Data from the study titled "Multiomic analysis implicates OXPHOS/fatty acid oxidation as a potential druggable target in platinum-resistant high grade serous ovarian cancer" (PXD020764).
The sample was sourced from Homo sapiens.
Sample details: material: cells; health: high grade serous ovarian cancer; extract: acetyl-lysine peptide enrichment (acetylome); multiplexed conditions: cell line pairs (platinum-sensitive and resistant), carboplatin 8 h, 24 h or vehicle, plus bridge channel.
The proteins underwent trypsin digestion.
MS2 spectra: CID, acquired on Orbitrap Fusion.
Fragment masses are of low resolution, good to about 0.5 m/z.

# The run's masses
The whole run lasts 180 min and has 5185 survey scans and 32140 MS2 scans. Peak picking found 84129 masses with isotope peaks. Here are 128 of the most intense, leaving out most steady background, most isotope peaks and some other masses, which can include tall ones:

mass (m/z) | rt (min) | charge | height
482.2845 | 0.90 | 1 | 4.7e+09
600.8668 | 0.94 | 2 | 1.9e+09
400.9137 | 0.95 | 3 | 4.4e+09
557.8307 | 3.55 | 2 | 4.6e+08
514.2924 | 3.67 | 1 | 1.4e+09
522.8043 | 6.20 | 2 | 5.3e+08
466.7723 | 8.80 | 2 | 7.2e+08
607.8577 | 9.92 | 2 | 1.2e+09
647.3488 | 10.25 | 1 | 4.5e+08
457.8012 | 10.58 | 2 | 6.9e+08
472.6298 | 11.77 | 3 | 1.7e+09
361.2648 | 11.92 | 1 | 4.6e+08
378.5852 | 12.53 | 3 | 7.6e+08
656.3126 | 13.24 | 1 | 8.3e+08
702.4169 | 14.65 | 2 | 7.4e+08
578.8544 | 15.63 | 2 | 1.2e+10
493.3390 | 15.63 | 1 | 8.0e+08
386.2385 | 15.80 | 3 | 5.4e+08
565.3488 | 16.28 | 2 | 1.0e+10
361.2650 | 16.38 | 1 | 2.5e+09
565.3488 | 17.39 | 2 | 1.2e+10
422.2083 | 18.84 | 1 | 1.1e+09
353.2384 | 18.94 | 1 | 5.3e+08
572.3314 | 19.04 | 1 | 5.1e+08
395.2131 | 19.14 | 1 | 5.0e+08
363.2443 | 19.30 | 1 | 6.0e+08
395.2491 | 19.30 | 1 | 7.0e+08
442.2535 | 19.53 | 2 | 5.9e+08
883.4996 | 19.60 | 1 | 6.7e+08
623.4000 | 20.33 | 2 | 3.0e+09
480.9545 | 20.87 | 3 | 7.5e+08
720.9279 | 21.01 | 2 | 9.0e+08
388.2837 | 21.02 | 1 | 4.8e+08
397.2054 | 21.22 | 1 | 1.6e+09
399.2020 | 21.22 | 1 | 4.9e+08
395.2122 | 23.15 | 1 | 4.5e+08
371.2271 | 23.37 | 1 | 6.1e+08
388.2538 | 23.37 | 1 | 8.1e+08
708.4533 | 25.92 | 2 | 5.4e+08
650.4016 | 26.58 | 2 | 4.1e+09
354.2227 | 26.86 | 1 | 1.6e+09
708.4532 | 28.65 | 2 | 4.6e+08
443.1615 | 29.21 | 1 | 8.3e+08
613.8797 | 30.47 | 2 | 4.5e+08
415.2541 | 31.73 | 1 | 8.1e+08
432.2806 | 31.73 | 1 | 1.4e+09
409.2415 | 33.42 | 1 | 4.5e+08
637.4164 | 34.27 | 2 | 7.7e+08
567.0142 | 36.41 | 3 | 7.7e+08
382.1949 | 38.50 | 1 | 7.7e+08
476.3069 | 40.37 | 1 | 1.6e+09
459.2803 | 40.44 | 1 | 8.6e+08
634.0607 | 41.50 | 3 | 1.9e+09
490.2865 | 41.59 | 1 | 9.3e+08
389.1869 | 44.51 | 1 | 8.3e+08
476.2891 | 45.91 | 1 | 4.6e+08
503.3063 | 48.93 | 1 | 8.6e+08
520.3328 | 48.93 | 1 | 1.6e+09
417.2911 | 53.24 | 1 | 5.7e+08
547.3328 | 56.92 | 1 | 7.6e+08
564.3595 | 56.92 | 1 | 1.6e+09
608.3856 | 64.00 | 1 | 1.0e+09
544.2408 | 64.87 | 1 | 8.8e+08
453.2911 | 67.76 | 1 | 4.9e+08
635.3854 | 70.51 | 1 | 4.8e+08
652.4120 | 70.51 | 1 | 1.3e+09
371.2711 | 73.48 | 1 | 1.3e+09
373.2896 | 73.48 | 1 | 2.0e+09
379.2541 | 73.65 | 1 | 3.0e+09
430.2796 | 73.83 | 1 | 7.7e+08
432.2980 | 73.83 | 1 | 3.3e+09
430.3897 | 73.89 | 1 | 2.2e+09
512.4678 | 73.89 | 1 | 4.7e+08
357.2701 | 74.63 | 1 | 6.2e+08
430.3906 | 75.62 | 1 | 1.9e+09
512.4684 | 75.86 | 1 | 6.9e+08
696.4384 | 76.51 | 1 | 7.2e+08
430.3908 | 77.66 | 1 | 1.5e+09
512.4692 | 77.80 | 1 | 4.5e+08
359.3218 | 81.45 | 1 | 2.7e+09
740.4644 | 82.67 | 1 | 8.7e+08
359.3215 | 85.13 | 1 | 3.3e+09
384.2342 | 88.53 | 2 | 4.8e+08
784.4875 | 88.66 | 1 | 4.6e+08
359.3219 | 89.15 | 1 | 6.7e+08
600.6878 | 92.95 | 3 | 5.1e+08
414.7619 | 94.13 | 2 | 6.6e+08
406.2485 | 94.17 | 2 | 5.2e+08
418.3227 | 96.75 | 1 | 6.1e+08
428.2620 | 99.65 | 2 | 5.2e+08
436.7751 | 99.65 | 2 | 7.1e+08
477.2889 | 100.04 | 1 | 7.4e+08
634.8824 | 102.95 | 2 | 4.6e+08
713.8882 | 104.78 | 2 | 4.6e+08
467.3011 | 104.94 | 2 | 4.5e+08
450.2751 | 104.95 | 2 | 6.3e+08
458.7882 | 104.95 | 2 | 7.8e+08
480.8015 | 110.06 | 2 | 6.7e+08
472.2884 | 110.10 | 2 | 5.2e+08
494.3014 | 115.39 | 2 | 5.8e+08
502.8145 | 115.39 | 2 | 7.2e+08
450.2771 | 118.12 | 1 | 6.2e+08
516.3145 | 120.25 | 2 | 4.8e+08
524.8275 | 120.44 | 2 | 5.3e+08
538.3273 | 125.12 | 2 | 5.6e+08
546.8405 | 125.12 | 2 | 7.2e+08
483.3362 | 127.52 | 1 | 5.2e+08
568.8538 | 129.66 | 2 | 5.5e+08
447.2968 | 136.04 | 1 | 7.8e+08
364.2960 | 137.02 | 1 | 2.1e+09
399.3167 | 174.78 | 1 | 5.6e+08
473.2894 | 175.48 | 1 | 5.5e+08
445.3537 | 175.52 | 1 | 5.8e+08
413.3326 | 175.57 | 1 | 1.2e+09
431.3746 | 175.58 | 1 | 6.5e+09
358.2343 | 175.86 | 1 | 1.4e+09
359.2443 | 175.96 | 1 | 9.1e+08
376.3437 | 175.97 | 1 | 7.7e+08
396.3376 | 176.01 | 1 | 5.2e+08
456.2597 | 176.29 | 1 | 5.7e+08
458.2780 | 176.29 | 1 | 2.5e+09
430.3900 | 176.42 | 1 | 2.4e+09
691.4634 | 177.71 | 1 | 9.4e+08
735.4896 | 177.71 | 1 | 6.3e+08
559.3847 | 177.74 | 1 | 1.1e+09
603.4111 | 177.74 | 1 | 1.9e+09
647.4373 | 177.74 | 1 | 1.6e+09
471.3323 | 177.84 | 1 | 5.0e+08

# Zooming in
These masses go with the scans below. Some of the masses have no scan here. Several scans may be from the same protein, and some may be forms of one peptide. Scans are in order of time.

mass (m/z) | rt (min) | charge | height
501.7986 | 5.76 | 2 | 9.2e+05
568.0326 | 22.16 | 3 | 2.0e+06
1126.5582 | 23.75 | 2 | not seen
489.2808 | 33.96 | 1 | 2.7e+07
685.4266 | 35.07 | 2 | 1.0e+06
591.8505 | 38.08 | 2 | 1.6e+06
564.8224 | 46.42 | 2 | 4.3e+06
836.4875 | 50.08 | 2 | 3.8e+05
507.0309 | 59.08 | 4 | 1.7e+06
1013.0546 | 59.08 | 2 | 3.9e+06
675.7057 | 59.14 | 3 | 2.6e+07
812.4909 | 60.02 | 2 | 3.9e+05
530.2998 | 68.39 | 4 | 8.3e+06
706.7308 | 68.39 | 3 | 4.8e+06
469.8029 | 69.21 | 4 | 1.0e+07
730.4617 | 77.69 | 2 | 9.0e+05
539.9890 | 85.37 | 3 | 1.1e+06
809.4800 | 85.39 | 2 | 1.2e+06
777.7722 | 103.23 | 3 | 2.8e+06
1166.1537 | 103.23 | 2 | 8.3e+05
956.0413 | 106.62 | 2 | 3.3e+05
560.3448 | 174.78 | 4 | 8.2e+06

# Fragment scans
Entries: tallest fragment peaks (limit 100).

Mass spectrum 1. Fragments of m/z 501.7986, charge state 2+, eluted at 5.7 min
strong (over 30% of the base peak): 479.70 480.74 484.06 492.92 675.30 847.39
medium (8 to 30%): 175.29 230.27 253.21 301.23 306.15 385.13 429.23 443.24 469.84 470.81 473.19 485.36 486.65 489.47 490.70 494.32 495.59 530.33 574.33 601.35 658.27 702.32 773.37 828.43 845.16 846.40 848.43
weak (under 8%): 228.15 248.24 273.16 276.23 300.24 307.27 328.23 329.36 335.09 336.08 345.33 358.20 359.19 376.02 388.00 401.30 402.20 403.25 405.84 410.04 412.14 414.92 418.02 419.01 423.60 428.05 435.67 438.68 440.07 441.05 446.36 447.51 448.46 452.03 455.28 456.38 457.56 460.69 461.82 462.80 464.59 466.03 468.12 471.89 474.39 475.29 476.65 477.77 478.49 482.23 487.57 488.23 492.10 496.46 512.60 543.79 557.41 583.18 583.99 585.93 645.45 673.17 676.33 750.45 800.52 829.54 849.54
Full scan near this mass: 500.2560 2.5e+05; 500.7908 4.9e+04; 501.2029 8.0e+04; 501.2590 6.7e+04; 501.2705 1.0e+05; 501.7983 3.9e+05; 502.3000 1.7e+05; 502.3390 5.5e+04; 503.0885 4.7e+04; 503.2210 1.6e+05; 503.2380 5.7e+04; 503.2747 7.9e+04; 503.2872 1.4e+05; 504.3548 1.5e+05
Peak annotations: 273.16: a1, 301.23: b1, 328.23: y2-NH3, 358.20: b2, 385.13: y3-NH3, 401.30: a3, 402.20: y3, 429.23: b3, 473.19: y4, 474.39: y4 isotope, 492.92: p-H2O++, 530.33: b4, 574.33: y5, 601.35: b5, 645.45: y6, 658.27: b6, 702.32: y7, 828.43: b7, 829.54: b7 isotope
Proposed sequence: [+229.1629]-AGATAGK[+42.0106]R (0.99)

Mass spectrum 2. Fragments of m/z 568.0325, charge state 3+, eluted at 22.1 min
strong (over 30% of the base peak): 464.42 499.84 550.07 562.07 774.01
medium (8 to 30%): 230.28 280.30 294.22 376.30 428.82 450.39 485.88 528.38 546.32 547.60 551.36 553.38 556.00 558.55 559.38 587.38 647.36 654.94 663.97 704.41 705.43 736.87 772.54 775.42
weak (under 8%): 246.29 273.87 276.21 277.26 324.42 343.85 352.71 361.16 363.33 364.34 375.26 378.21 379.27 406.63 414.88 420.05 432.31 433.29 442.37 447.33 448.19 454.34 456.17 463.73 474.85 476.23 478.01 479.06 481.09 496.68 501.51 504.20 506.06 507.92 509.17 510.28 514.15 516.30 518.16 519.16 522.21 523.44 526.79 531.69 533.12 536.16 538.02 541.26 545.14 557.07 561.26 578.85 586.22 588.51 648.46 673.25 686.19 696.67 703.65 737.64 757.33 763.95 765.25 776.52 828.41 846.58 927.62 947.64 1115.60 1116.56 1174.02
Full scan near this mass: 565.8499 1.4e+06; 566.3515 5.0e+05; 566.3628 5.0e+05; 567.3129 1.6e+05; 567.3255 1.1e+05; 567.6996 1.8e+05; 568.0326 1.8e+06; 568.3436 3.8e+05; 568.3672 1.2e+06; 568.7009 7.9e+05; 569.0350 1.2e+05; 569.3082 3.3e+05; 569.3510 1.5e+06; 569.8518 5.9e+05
Peak annotations: 294.22: b1++, 376.30: y1, 428.82: b4++, 464.42: b5++, 499.84: b6++, 528.38: b7++ or y2-H2O, 546.32: y2, 558.55: y9++, 559.38: a1, 562.07: p-H2O+++, 578.85: b8++, 587.38: b1, 588.51: b1 isotope, 647.36: y3, 648.46: y3 isotope, 654.94: b9-H2O++, 663.97: b9++, 704.41: y4, 705.43: y4 isotope, 775.42: y5, 776.52: y5 isotope, 846.58: y6, 927.62: b5, 1115.60: y9, 1116.56: y9 isotope
Proposed sequence: [+229.1629]-K[+229.1629]PATAAGTK[+42.0106]K[+229.1629] (0.99)

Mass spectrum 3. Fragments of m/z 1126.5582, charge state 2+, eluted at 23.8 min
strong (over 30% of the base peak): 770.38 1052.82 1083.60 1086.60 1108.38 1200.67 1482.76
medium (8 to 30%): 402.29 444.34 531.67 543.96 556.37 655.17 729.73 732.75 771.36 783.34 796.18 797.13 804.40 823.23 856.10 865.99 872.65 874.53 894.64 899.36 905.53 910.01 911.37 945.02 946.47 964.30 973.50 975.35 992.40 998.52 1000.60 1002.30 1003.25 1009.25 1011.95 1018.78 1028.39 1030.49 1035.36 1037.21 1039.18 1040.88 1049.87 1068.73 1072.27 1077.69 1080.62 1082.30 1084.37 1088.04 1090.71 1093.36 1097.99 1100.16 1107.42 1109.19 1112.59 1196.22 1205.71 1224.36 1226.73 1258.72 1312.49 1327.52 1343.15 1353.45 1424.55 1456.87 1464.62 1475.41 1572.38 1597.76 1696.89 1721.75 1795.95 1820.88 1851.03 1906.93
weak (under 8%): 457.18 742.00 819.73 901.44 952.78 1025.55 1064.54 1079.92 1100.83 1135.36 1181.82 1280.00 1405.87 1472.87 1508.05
Peak annotations: 402.29: y3, 457.18: b2, 556.37: b3, 742.00: y12++, 770.38: b5, 771.36: b5 isotope, 899.36: b6, 1000.60: a7, 1028.39: b7, 1052.82: y8, 1200.67: b9, 1456.87: b11, 1482.76: y12, 1597.76: y13, 1696.89: y14, 1721.75: b13, 1795.95: y15, 1851.03: b14, 1906.93: y16-NH3
Proposed sequence: [+229.1629]-VQVVDEEGDQQHQEGK[+42.0106]R (0.99)

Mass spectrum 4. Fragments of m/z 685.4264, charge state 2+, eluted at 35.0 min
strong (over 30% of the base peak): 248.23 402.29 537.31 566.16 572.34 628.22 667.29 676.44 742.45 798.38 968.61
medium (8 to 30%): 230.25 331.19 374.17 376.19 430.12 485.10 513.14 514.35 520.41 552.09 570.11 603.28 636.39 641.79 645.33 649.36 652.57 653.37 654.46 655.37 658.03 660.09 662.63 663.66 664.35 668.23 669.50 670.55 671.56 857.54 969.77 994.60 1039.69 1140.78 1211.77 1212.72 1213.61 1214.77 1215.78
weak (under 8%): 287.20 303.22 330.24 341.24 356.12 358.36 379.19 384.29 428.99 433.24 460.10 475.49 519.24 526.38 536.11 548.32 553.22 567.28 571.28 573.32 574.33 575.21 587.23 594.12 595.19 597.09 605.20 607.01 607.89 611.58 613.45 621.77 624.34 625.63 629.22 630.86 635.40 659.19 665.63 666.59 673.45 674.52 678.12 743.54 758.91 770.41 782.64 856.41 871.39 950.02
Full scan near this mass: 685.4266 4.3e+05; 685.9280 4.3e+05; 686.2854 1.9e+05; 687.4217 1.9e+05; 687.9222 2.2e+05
Peak annotations: 303.22: a1, 331.19: b1, 374.17: a2, 376.19: y1, 384.29: b2-H2O, 402.29: b2, 520.41: y7++, 572.34: y3, 573.32: y3 isotope, 628.22: b4, 629.22: b4 isotope, 676.44: p-H2O++, 742.45: y4, 743.54: y4 isotope, 770.41: a5, 798.38: b5, 968.61: y6, 969.77: y6 isotope, 994.60: b7, 1039.69: y7
Proposed sequence: [+229.1629]-TAPEK[+42.0106]PVK[+229.1629] (0.99)

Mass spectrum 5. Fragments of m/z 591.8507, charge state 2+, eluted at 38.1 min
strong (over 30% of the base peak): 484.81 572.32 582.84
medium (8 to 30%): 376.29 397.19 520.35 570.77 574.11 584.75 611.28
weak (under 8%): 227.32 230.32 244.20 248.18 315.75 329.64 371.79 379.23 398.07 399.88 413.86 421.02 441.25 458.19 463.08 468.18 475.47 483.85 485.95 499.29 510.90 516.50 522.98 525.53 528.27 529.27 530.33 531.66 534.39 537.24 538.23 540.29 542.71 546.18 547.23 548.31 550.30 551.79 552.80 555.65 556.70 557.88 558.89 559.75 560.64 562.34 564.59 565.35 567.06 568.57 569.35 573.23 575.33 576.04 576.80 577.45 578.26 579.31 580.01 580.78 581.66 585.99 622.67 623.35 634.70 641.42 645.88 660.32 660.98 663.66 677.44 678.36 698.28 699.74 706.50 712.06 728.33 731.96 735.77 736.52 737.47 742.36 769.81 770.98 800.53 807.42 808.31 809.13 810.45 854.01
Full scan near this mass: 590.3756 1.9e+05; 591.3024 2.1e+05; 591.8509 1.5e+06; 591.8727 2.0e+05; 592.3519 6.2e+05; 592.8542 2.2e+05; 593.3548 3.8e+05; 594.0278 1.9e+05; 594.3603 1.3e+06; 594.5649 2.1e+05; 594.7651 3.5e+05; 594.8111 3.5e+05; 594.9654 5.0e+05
Relative to scan 4, this peptide measures about 187.15 Da lighter. The peaks in common include that scan's y1, y3 and y7++. Shifted by that mass: that scan's b5 to 611.28, b7 to 807.42.
Peak annotations: 376.29: y1, 475.47: y2, 484.81: y6++, 520.35: y7++, 572.32: y3, 573.23: y3 isotope, 582.84: p-H2O++, 611.28: b5, 807.42: b7, 808.31: b7 isotope
Proposed sequence: [+42.0106]-TAPEK[+42.0106]PVK[+229.1629] (0.95)

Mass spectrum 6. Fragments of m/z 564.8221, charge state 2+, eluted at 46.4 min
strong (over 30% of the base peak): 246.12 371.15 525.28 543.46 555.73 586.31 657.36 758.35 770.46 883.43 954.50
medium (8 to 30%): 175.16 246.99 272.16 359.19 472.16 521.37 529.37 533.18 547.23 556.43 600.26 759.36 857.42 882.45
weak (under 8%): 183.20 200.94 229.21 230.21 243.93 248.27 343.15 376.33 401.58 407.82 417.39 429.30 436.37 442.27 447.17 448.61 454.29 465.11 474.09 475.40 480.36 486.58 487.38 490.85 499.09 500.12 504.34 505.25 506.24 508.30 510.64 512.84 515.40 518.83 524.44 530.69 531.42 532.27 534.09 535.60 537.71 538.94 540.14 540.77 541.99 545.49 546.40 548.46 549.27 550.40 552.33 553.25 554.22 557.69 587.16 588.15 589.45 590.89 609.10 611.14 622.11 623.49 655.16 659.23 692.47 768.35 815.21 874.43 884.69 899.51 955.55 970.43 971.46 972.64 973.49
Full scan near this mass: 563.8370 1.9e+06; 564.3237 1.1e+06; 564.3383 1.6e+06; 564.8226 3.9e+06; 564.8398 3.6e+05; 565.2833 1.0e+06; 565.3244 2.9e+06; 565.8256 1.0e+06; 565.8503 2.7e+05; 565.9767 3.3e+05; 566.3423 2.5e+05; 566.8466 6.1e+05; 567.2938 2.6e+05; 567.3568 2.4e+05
Peak annotations: 175.16: y1, 246.12: y2, 272.16: b3, 343.15: a4, 359.19: y3, 371.15: b4, 454.29: b5-H2O, 472.16: b5, 525.28: b6-H2O, 529.37: y4, 555.73: p-H2O++, 586.31: y5, 587.16: y5 isotope, 600.26: b7, 657.36: y6, 758.35: y7, 759.36: y7 isotope, 770.46: b8, 857.42: y8, 883.43: b9, 954.50: b10, 955.55: b10 isotope
Proposed sequence: [+42.0106]-SAAVTAGK[+42.0106]LAR (0.99)

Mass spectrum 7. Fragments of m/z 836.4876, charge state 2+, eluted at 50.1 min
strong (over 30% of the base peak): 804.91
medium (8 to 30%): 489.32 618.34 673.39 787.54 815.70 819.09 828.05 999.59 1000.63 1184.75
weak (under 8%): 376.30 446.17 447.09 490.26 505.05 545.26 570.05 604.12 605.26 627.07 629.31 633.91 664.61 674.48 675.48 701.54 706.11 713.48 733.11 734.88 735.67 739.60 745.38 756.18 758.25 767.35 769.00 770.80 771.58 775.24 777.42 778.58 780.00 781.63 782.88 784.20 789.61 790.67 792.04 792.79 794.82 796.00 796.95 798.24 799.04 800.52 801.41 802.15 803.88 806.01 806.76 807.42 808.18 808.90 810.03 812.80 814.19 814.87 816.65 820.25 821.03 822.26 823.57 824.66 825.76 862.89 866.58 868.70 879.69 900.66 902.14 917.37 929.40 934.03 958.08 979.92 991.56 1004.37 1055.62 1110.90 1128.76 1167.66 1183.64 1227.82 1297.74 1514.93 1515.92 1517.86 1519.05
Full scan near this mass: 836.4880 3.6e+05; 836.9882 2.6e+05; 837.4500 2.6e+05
Peak annotations: 376.30: y1, 446.17: b2, 489.32: y2, 490.26: y2 isotope, 545.26: b3, 673.39: b4, 674.48: b4 isotope, 999.59: y7, 1183.64: b9
Proposed sequence: [+229.1629]-TDVQPGK[+42.0106]ADLK[+229.1629] (0.99)

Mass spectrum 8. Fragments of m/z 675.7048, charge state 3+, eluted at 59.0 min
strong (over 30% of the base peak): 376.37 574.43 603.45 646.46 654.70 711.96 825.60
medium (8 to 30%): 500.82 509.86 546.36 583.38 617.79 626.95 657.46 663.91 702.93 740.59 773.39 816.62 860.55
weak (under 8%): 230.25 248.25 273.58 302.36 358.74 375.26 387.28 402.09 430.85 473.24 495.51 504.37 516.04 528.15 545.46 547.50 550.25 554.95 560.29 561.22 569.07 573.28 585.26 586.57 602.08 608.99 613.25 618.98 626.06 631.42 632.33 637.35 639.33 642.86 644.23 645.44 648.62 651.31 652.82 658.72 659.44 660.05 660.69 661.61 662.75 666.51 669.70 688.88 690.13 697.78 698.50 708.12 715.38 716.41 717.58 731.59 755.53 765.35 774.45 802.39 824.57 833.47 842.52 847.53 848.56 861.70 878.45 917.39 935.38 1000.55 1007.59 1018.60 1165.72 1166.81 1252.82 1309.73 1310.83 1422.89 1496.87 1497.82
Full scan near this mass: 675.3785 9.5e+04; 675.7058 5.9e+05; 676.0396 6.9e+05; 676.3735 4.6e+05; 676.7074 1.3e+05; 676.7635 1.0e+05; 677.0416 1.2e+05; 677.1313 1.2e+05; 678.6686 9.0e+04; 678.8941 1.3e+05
Peak annotations: 302.36: y3++, 376.37: y1, 387.28: y5++, 430.85: y6++, 500.82: b8-H2O++, 504.37: y7++, 509.86: b8++, 546.36: y2, 547.50: y2 isotope, 574.43: b9-H2O++, 583.38: b9++, 603.45: y3, 617.79: b10-H2O++, 626.95: b10++, 644.23: b4, 646.46: b11-H2O++, 702.93: b12-H2O++, 711.96: b12++, 715.38: b5, 740.59: b13++, 773.39: y5, 802.39: b6, 816.62: b14-H2O++, 825.60: b14++, 842.52: y6-H2O, 860.55: y6, 861.70: y6 isotope, 917.39: b7, 1000.55: b8-H2O, 1007.59: y7, 1018.60: b8, 1165.72: b9, 1166.81: b9 isotope, 1309.73: b11
Proposed sequence: [+229.1629]-TANQASDTFSGIGK[+42.0106]K[+229.1629] (0.99)

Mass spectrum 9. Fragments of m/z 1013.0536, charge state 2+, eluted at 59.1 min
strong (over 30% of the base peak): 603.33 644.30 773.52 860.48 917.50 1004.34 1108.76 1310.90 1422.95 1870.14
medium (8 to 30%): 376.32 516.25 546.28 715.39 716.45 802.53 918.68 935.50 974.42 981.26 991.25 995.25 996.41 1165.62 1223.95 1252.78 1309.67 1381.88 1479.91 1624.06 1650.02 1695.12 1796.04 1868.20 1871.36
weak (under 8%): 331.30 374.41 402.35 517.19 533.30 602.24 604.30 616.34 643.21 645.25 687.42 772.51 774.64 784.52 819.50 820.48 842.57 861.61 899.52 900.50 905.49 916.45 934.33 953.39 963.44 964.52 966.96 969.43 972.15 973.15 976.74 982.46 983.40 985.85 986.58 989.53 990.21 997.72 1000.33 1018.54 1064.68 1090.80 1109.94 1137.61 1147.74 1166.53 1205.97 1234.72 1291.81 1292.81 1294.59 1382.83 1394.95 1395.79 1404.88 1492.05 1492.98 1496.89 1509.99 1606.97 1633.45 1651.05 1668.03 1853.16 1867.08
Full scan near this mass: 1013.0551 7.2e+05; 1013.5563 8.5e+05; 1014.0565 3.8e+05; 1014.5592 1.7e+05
The same neutral mass as scan 8, in a different charge state and at about the same time. Shared peaks include scan 8's b7, b8, b9, b11, y1, y3, y5 and y6.
Peak annotations: 331.30: b1, 374.41: a2, 376.32: y1, 402.35: b2, 516.25: b3, 517.19: b3 isotope, 546.28: y2 or y8-H2O++, 603.33: y3, 604.30: y3 isotope, 616.34: a4, 644.30: b4, 645.25: b4 isotope, 687.42: a5, 715.39: b5, 773.52: y5, 784.52: b6-H2O, 802.53: b6, 842.57: y6-H2O, 860.48: y6, 861.61: y6 isotope, 899.52: b7-H2O, 917.50: b7, 918.68: b7 isotope, 1004.34: p-H2O++, 1018.54: b8, 1090.80: y8-H2O, 1108.76: y8, 1109.94: y8 isotope, 1147.74: b9-H2O, 1165.62: b9, 1166.53: b9 isotope, 1223.95: y9, 1234.72: b10-H2O, 1252.78: b10, 1291.81: b11-H2O, 1309.67: b11, 1310.90: y10, 1381.88: y11, 1382.83: y11 isotope, 1404.88: b12-H2O, 1422.95: b12, 1479.91: b13, 1492.05: y12-H2O, 1492.98: y12-NH3, 1509.99: y12, 1606.97: y13-NH3, 1624.06: y13, 1650.02: b14, 1651.05: b14 isotope, 1695.12: y14
Proposed sequence: [+229.1629]-TANQASDTFSGIGK[+42.0106]K[+229.1629] (0.99)

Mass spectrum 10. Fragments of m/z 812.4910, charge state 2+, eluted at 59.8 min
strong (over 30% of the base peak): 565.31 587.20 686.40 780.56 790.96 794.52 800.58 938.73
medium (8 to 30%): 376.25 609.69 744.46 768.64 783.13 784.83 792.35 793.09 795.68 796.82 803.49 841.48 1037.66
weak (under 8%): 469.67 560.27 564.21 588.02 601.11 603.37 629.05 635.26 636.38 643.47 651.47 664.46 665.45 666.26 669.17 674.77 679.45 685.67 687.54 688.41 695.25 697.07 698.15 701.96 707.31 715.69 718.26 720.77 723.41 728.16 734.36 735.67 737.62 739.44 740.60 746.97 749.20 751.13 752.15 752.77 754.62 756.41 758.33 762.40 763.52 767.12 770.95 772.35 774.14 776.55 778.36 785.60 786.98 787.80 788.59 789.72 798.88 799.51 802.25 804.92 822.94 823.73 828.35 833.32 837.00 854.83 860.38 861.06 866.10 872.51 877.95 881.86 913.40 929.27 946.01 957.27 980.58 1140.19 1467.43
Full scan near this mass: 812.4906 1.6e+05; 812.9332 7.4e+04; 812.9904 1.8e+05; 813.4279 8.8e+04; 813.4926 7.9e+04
Peak annotations: 376.25: y1, 587.20: b3, 588.02: b3 isotope, 686.40: b4, 687.54: b4 isotope, 744.46: y4, 803.49: p-H2O++, 841.48: y5, 938.73: y6, 1037.66: y7
Proposed sequence: [+229.1629]-IEDVPPPTK[+42.0106]K[+229.1629] (0.95)

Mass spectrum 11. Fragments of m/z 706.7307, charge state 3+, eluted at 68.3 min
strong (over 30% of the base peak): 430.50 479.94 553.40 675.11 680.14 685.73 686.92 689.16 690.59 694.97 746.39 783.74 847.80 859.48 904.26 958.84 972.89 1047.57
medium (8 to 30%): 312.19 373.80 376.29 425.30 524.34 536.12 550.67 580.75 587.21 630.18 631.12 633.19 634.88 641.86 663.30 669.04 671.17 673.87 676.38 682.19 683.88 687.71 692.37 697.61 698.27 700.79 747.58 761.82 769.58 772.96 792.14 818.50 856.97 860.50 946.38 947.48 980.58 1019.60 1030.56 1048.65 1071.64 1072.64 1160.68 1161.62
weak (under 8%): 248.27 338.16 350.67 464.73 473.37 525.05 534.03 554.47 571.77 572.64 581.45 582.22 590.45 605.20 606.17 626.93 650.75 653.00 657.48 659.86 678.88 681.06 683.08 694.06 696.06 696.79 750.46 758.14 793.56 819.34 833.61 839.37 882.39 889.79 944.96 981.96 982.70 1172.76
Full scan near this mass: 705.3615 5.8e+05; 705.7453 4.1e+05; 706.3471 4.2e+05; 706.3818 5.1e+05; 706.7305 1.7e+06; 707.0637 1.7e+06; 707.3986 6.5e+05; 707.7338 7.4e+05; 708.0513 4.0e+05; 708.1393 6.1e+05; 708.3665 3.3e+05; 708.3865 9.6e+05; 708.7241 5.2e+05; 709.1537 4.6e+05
Peak annotations: 312.19: y2, 425.30: y3, 479.94: b8++, 524.34: y8++, 553.40: y4, 554.47: y4 isotope, 580.75: y9++, 587.21: b10++, 641.86: b11-H2O++, 657.48: b5-H2O, 690.59: y5, 700.79: p-H2O+++, 746.39: b6, 747.58: b6 isotope, 783.74: b13++, 818.50: y6, 819.34: y6 isotope, 847.80: b14++, 859.48: b7, 860.50: b7 isotope, 904.26: b15++, 946.38: y7, 947.48: y7 isotope, 972.89: b16++, 1030.56: y8-NH3, 1047.57: y8, 1048.65: y8 isotope, 1071.64: b9, 1072.64: b9 isotope, 1160.68: y9, 1161.62: y9 isotope, 1172.76: b10
Proposed sequence: [+229.1629]-GGSPFAIVITQQHQIHR (0.99)

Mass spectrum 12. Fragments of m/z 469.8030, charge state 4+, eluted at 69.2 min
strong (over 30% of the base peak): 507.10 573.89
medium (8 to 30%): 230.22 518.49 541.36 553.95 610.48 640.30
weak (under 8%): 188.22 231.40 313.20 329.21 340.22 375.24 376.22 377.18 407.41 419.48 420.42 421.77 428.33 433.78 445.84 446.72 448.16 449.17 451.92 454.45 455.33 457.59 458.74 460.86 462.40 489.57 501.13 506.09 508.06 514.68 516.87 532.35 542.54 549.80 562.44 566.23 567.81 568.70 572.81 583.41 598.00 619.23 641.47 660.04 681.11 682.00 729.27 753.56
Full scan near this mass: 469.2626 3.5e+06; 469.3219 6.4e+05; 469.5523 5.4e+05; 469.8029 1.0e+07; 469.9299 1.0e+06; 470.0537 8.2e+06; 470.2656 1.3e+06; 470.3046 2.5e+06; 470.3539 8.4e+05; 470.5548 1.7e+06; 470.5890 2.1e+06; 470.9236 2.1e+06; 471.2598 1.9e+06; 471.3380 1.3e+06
Peak annotations: 376.22: y1, 428.33: b2, 541.36: b3, 542.54: b3 isotope, 562.44: y8++, 640.30: b4, 641.47: b4 isotope
Proposed sequence: [+229.1629]-VVLVLAGRYSGRK[+229.1629] (0.98)

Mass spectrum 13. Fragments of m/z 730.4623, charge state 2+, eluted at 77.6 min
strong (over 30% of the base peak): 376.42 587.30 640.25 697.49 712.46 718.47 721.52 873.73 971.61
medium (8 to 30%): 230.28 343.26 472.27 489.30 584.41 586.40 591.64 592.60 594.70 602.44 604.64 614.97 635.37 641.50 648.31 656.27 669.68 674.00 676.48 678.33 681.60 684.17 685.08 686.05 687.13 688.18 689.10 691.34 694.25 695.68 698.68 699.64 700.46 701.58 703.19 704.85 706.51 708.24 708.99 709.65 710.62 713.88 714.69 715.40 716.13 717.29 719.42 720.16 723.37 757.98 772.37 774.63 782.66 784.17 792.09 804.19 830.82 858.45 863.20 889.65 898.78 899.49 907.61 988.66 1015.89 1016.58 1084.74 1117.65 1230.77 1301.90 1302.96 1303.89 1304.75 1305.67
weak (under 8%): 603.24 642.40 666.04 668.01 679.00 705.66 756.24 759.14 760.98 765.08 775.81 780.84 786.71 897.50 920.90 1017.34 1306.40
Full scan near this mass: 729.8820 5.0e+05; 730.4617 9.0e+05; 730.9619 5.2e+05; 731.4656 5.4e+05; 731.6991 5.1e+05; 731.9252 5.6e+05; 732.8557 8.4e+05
Peak annotations: 343.26: b1, 376.42: y1, 472.27: b2, 489.30: y2, 584.41: y3-H2O, 587.30: b3, 602.44: y3, 603.24: y3 isotope, 721.52: p-H2O++, 858.45: b5, 873.73: y5, 971.61: b6, 988.66: y6, 1084.74: b7, 1117.65: y7
Proposed sequence: [+229.1629]-LEDTK[+42.0106]LIK[+229.1629] (0.99)

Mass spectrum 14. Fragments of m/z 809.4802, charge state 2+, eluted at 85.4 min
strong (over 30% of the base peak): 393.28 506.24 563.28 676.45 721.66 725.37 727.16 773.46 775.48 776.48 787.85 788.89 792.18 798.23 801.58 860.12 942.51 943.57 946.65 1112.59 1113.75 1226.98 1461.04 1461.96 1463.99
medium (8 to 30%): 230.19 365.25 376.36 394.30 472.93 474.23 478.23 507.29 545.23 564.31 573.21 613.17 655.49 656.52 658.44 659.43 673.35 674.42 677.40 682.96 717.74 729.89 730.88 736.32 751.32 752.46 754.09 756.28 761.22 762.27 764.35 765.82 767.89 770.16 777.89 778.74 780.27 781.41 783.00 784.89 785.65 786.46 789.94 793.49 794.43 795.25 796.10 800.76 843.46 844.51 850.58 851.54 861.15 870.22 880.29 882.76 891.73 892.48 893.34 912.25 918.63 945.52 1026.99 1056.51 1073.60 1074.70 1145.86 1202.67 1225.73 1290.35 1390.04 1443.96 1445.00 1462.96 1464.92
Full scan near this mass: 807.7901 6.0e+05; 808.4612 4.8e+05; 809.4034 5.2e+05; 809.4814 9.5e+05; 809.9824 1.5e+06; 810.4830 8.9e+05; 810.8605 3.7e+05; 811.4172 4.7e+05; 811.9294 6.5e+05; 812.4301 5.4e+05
Peak annotations: 365.25: a1, 393.28: b1, 394.30: b1 isotope, 474.23: y4, 478.23: a2, 506.24: b2, 507.29: b2 isotope, 545.23: y5, 563.28: b3, 564.31: b3 isotope, 658.44: b4-H2O, 659.43: b4-H2O isotope, 673.35: y6, 676.45: b4, 775.48: b5, 843.46: y7, 942.51: y8, 945.52: b6, 1073.60: b7, 1112.59: y10, 1225.73: y11, 1443.96: b11
Proposed sequence: [+229.1629]-YIGIVK[+42.0106]QAGLER (0.99)

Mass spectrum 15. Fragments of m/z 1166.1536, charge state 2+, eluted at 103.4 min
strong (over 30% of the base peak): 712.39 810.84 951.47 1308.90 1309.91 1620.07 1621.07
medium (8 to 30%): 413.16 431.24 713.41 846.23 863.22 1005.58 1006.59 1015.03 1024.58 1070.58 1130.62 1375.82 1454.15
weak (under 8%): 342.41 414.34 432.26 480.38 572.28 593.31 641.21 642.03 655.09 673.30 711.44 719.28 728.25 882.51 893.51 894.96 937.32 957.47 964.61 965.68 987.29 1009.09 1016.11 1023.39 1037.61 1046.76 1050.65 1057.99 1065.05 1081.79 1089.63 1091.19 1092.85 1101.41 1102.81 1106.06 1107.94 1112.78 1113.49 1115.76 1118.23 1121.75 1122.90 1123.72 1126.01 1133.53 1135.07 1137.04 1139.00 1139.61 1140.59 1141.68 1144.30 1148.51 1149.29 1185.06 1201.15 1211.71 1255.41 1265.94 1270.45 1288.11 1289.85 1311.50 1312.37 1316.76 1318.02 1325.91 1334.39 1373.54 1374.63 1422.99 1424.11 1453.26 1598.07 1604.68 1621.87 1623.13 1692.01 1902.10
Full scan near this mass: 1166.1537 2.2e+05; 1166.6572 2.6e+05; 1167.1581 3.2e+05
Peak annotations: 413.16: b4-H2O, 414.34: b4-H2O isotope, 431.24: b4, 432.26: b4 isotope, 641.21: b6, 712.39: b7, 713.41: b7 isotope, 810.84: y13++, 846.23: y14++, 882.51: a9, 951.47: y16++, 1005.58: b10-H2O, 1006.59: b10-H2O isotope, 1123.72: y8-NH3, 1140.59: y8, 1141.68: y8 isotope, 1211.71: y9, 1308.90: y10, 1309.91: y10 isotope, 1620.07: y13
Proposed sequence: [+42.0106]-SETAPLAPTIPAPAEK[+42.0106]TPVK[+229.1629] (0.99)

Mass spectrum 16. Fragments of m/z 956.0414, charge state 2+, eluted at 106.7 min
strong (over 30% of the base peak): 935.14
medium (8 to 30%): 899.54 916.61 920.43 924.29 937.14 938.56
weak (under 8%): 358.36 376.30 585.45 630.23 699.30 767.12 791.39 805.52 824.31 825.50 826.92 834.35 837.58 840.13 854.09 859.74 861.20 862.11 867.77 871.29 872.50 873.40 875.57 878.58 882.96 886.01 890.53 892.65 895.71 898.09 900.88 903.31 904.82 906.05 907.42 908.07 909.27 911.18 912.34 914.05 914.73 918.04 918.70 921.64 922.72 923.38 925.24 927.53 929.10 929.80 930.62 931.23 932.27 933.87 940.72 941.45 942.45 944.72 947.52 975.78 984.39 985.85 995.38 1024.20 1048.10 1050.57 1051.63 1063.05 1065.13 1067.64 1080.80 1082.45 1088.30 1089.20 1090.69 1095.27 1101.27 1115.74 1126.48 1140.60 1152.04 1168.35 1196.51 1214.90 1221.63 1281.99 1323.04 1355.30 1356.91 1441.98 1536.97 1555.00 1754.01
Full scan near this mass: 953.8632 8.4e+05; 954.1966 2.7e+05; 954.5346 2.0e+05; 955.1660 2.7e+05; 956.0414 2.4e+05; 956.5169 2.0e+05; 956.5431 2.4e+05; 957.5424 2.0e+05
Peak annotations: 861.20: b6, 920.43: y6-NH3, 937.14: y6, 1088.30: b8, 1089.20: b8 isotope
Proposed sequence: [+229.1629]-QLGGLYINFNADK[+229.1629] (0.75)

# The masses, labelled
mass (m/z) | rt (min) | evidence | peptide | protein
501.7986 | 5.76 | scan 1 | [+229.1629]-AGATAGK[+42.0106]R | H1-3
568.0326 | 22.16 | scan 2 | [+229.1629]-K[+229.1629]PATAAGTK[+42.0106]K[+229.1629] | H1-3
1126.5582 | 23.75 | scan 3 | [+229.1629]-VQVVDEEGDQQHQEGK[+42.0106]R | SP3
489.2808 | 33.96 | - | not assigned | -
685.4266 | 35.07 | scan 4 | [+229.1629]-TAPEK[+42.0106]PVK[+229.1629] | SP3
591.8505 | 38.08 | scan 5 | [+42.0106]-TAPEK[+42.0106]PVK[+229.1629] | SP3
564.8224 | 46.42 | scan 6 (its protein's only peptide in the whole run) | [+42.0106]-SAAVTAGK[+42.0106]LAR | PLK1 (rests on one peptide)
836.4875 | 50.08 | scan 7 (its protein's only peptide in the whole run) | [+229.1629]-TDVQPGK[+42.0106]ADLK[+229.1629] | SOX9 (rests on one peptide)
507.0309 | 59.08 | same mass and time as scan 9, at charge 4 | [+229.1629]-TANQASDTFSGIGK[+42.0106]K[+229.1629] | ADIRF
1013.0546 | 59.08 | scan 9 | [+229.1629]-TANQASDTFSGIGK[+42.0106]K[+229.1629] | ADIRF
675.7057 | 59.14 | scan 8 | [+229.1629]-TANQASDTFSGIGK[+42.0106]K[+229.1629] | ADIRF
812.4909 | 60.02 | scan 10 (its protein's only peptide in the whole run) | [+229.1629]-IEDVPPPTK[+42.0106]K[+229.1629] | PAXIP1 (rests on one peptide)
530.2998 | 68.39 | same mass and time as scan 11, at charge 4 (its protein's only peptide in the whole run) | [+229.1629]-GGSPFAIVITQQHQIHR | NCOA5 (rests on one peptide)
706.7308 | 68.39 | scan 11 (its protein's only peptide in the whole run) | [+229.1629]-GGSPFAIVITQQHQIHR | NCOA5 (rests on one peptide)
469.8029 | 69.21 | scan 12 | [+229.1629]-VVLVLAGRYSGRK[+229.1629] | RPL27
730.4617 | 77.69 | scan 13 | [+229.1629]-LEDTK[+42.0106]LIK[+229.1629] | CCT5
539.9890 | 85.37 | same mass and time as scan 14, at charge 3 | [+229.1629]-YIGIVK[+42.0106]QAGLER | HNRNPF
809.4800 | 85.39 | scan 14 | [+229.1629]-YIGIVK[+42.0106]QAGLER | HNRNPF
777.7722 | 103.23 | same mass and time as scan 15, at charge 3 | [+42.0106]-SETAPLAPTIPAPAEK[+42.0106]TPVK[+229.1629] | H1-3
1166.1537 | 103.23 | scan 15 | [+42.0106]-SETAPLAPTIPAPAEK[+42.0106]TPVK[+229.1629] | H1-3
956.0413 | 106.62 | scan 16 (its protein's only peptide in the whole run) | [+229.1629]-QLGGLYINFNADK[+229.1629] (uncertain) | DNTTIP2, if the peptide is right (rests on one peptide)
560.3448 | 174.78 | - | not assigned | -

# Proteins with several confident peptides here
- Scans 1, 2 and 15: 3 peptides of Histone H1.3 (H1-3, P16402). These scans cover residues 2-21, 27-34 and 161-170 of its 221 residues.
- Scans 3, 4 and 5: 2 peptides of Transcription factor Sp3 (SP3, Q02447). These scans cover residues 2-9 and 578-594 of its 781 residues.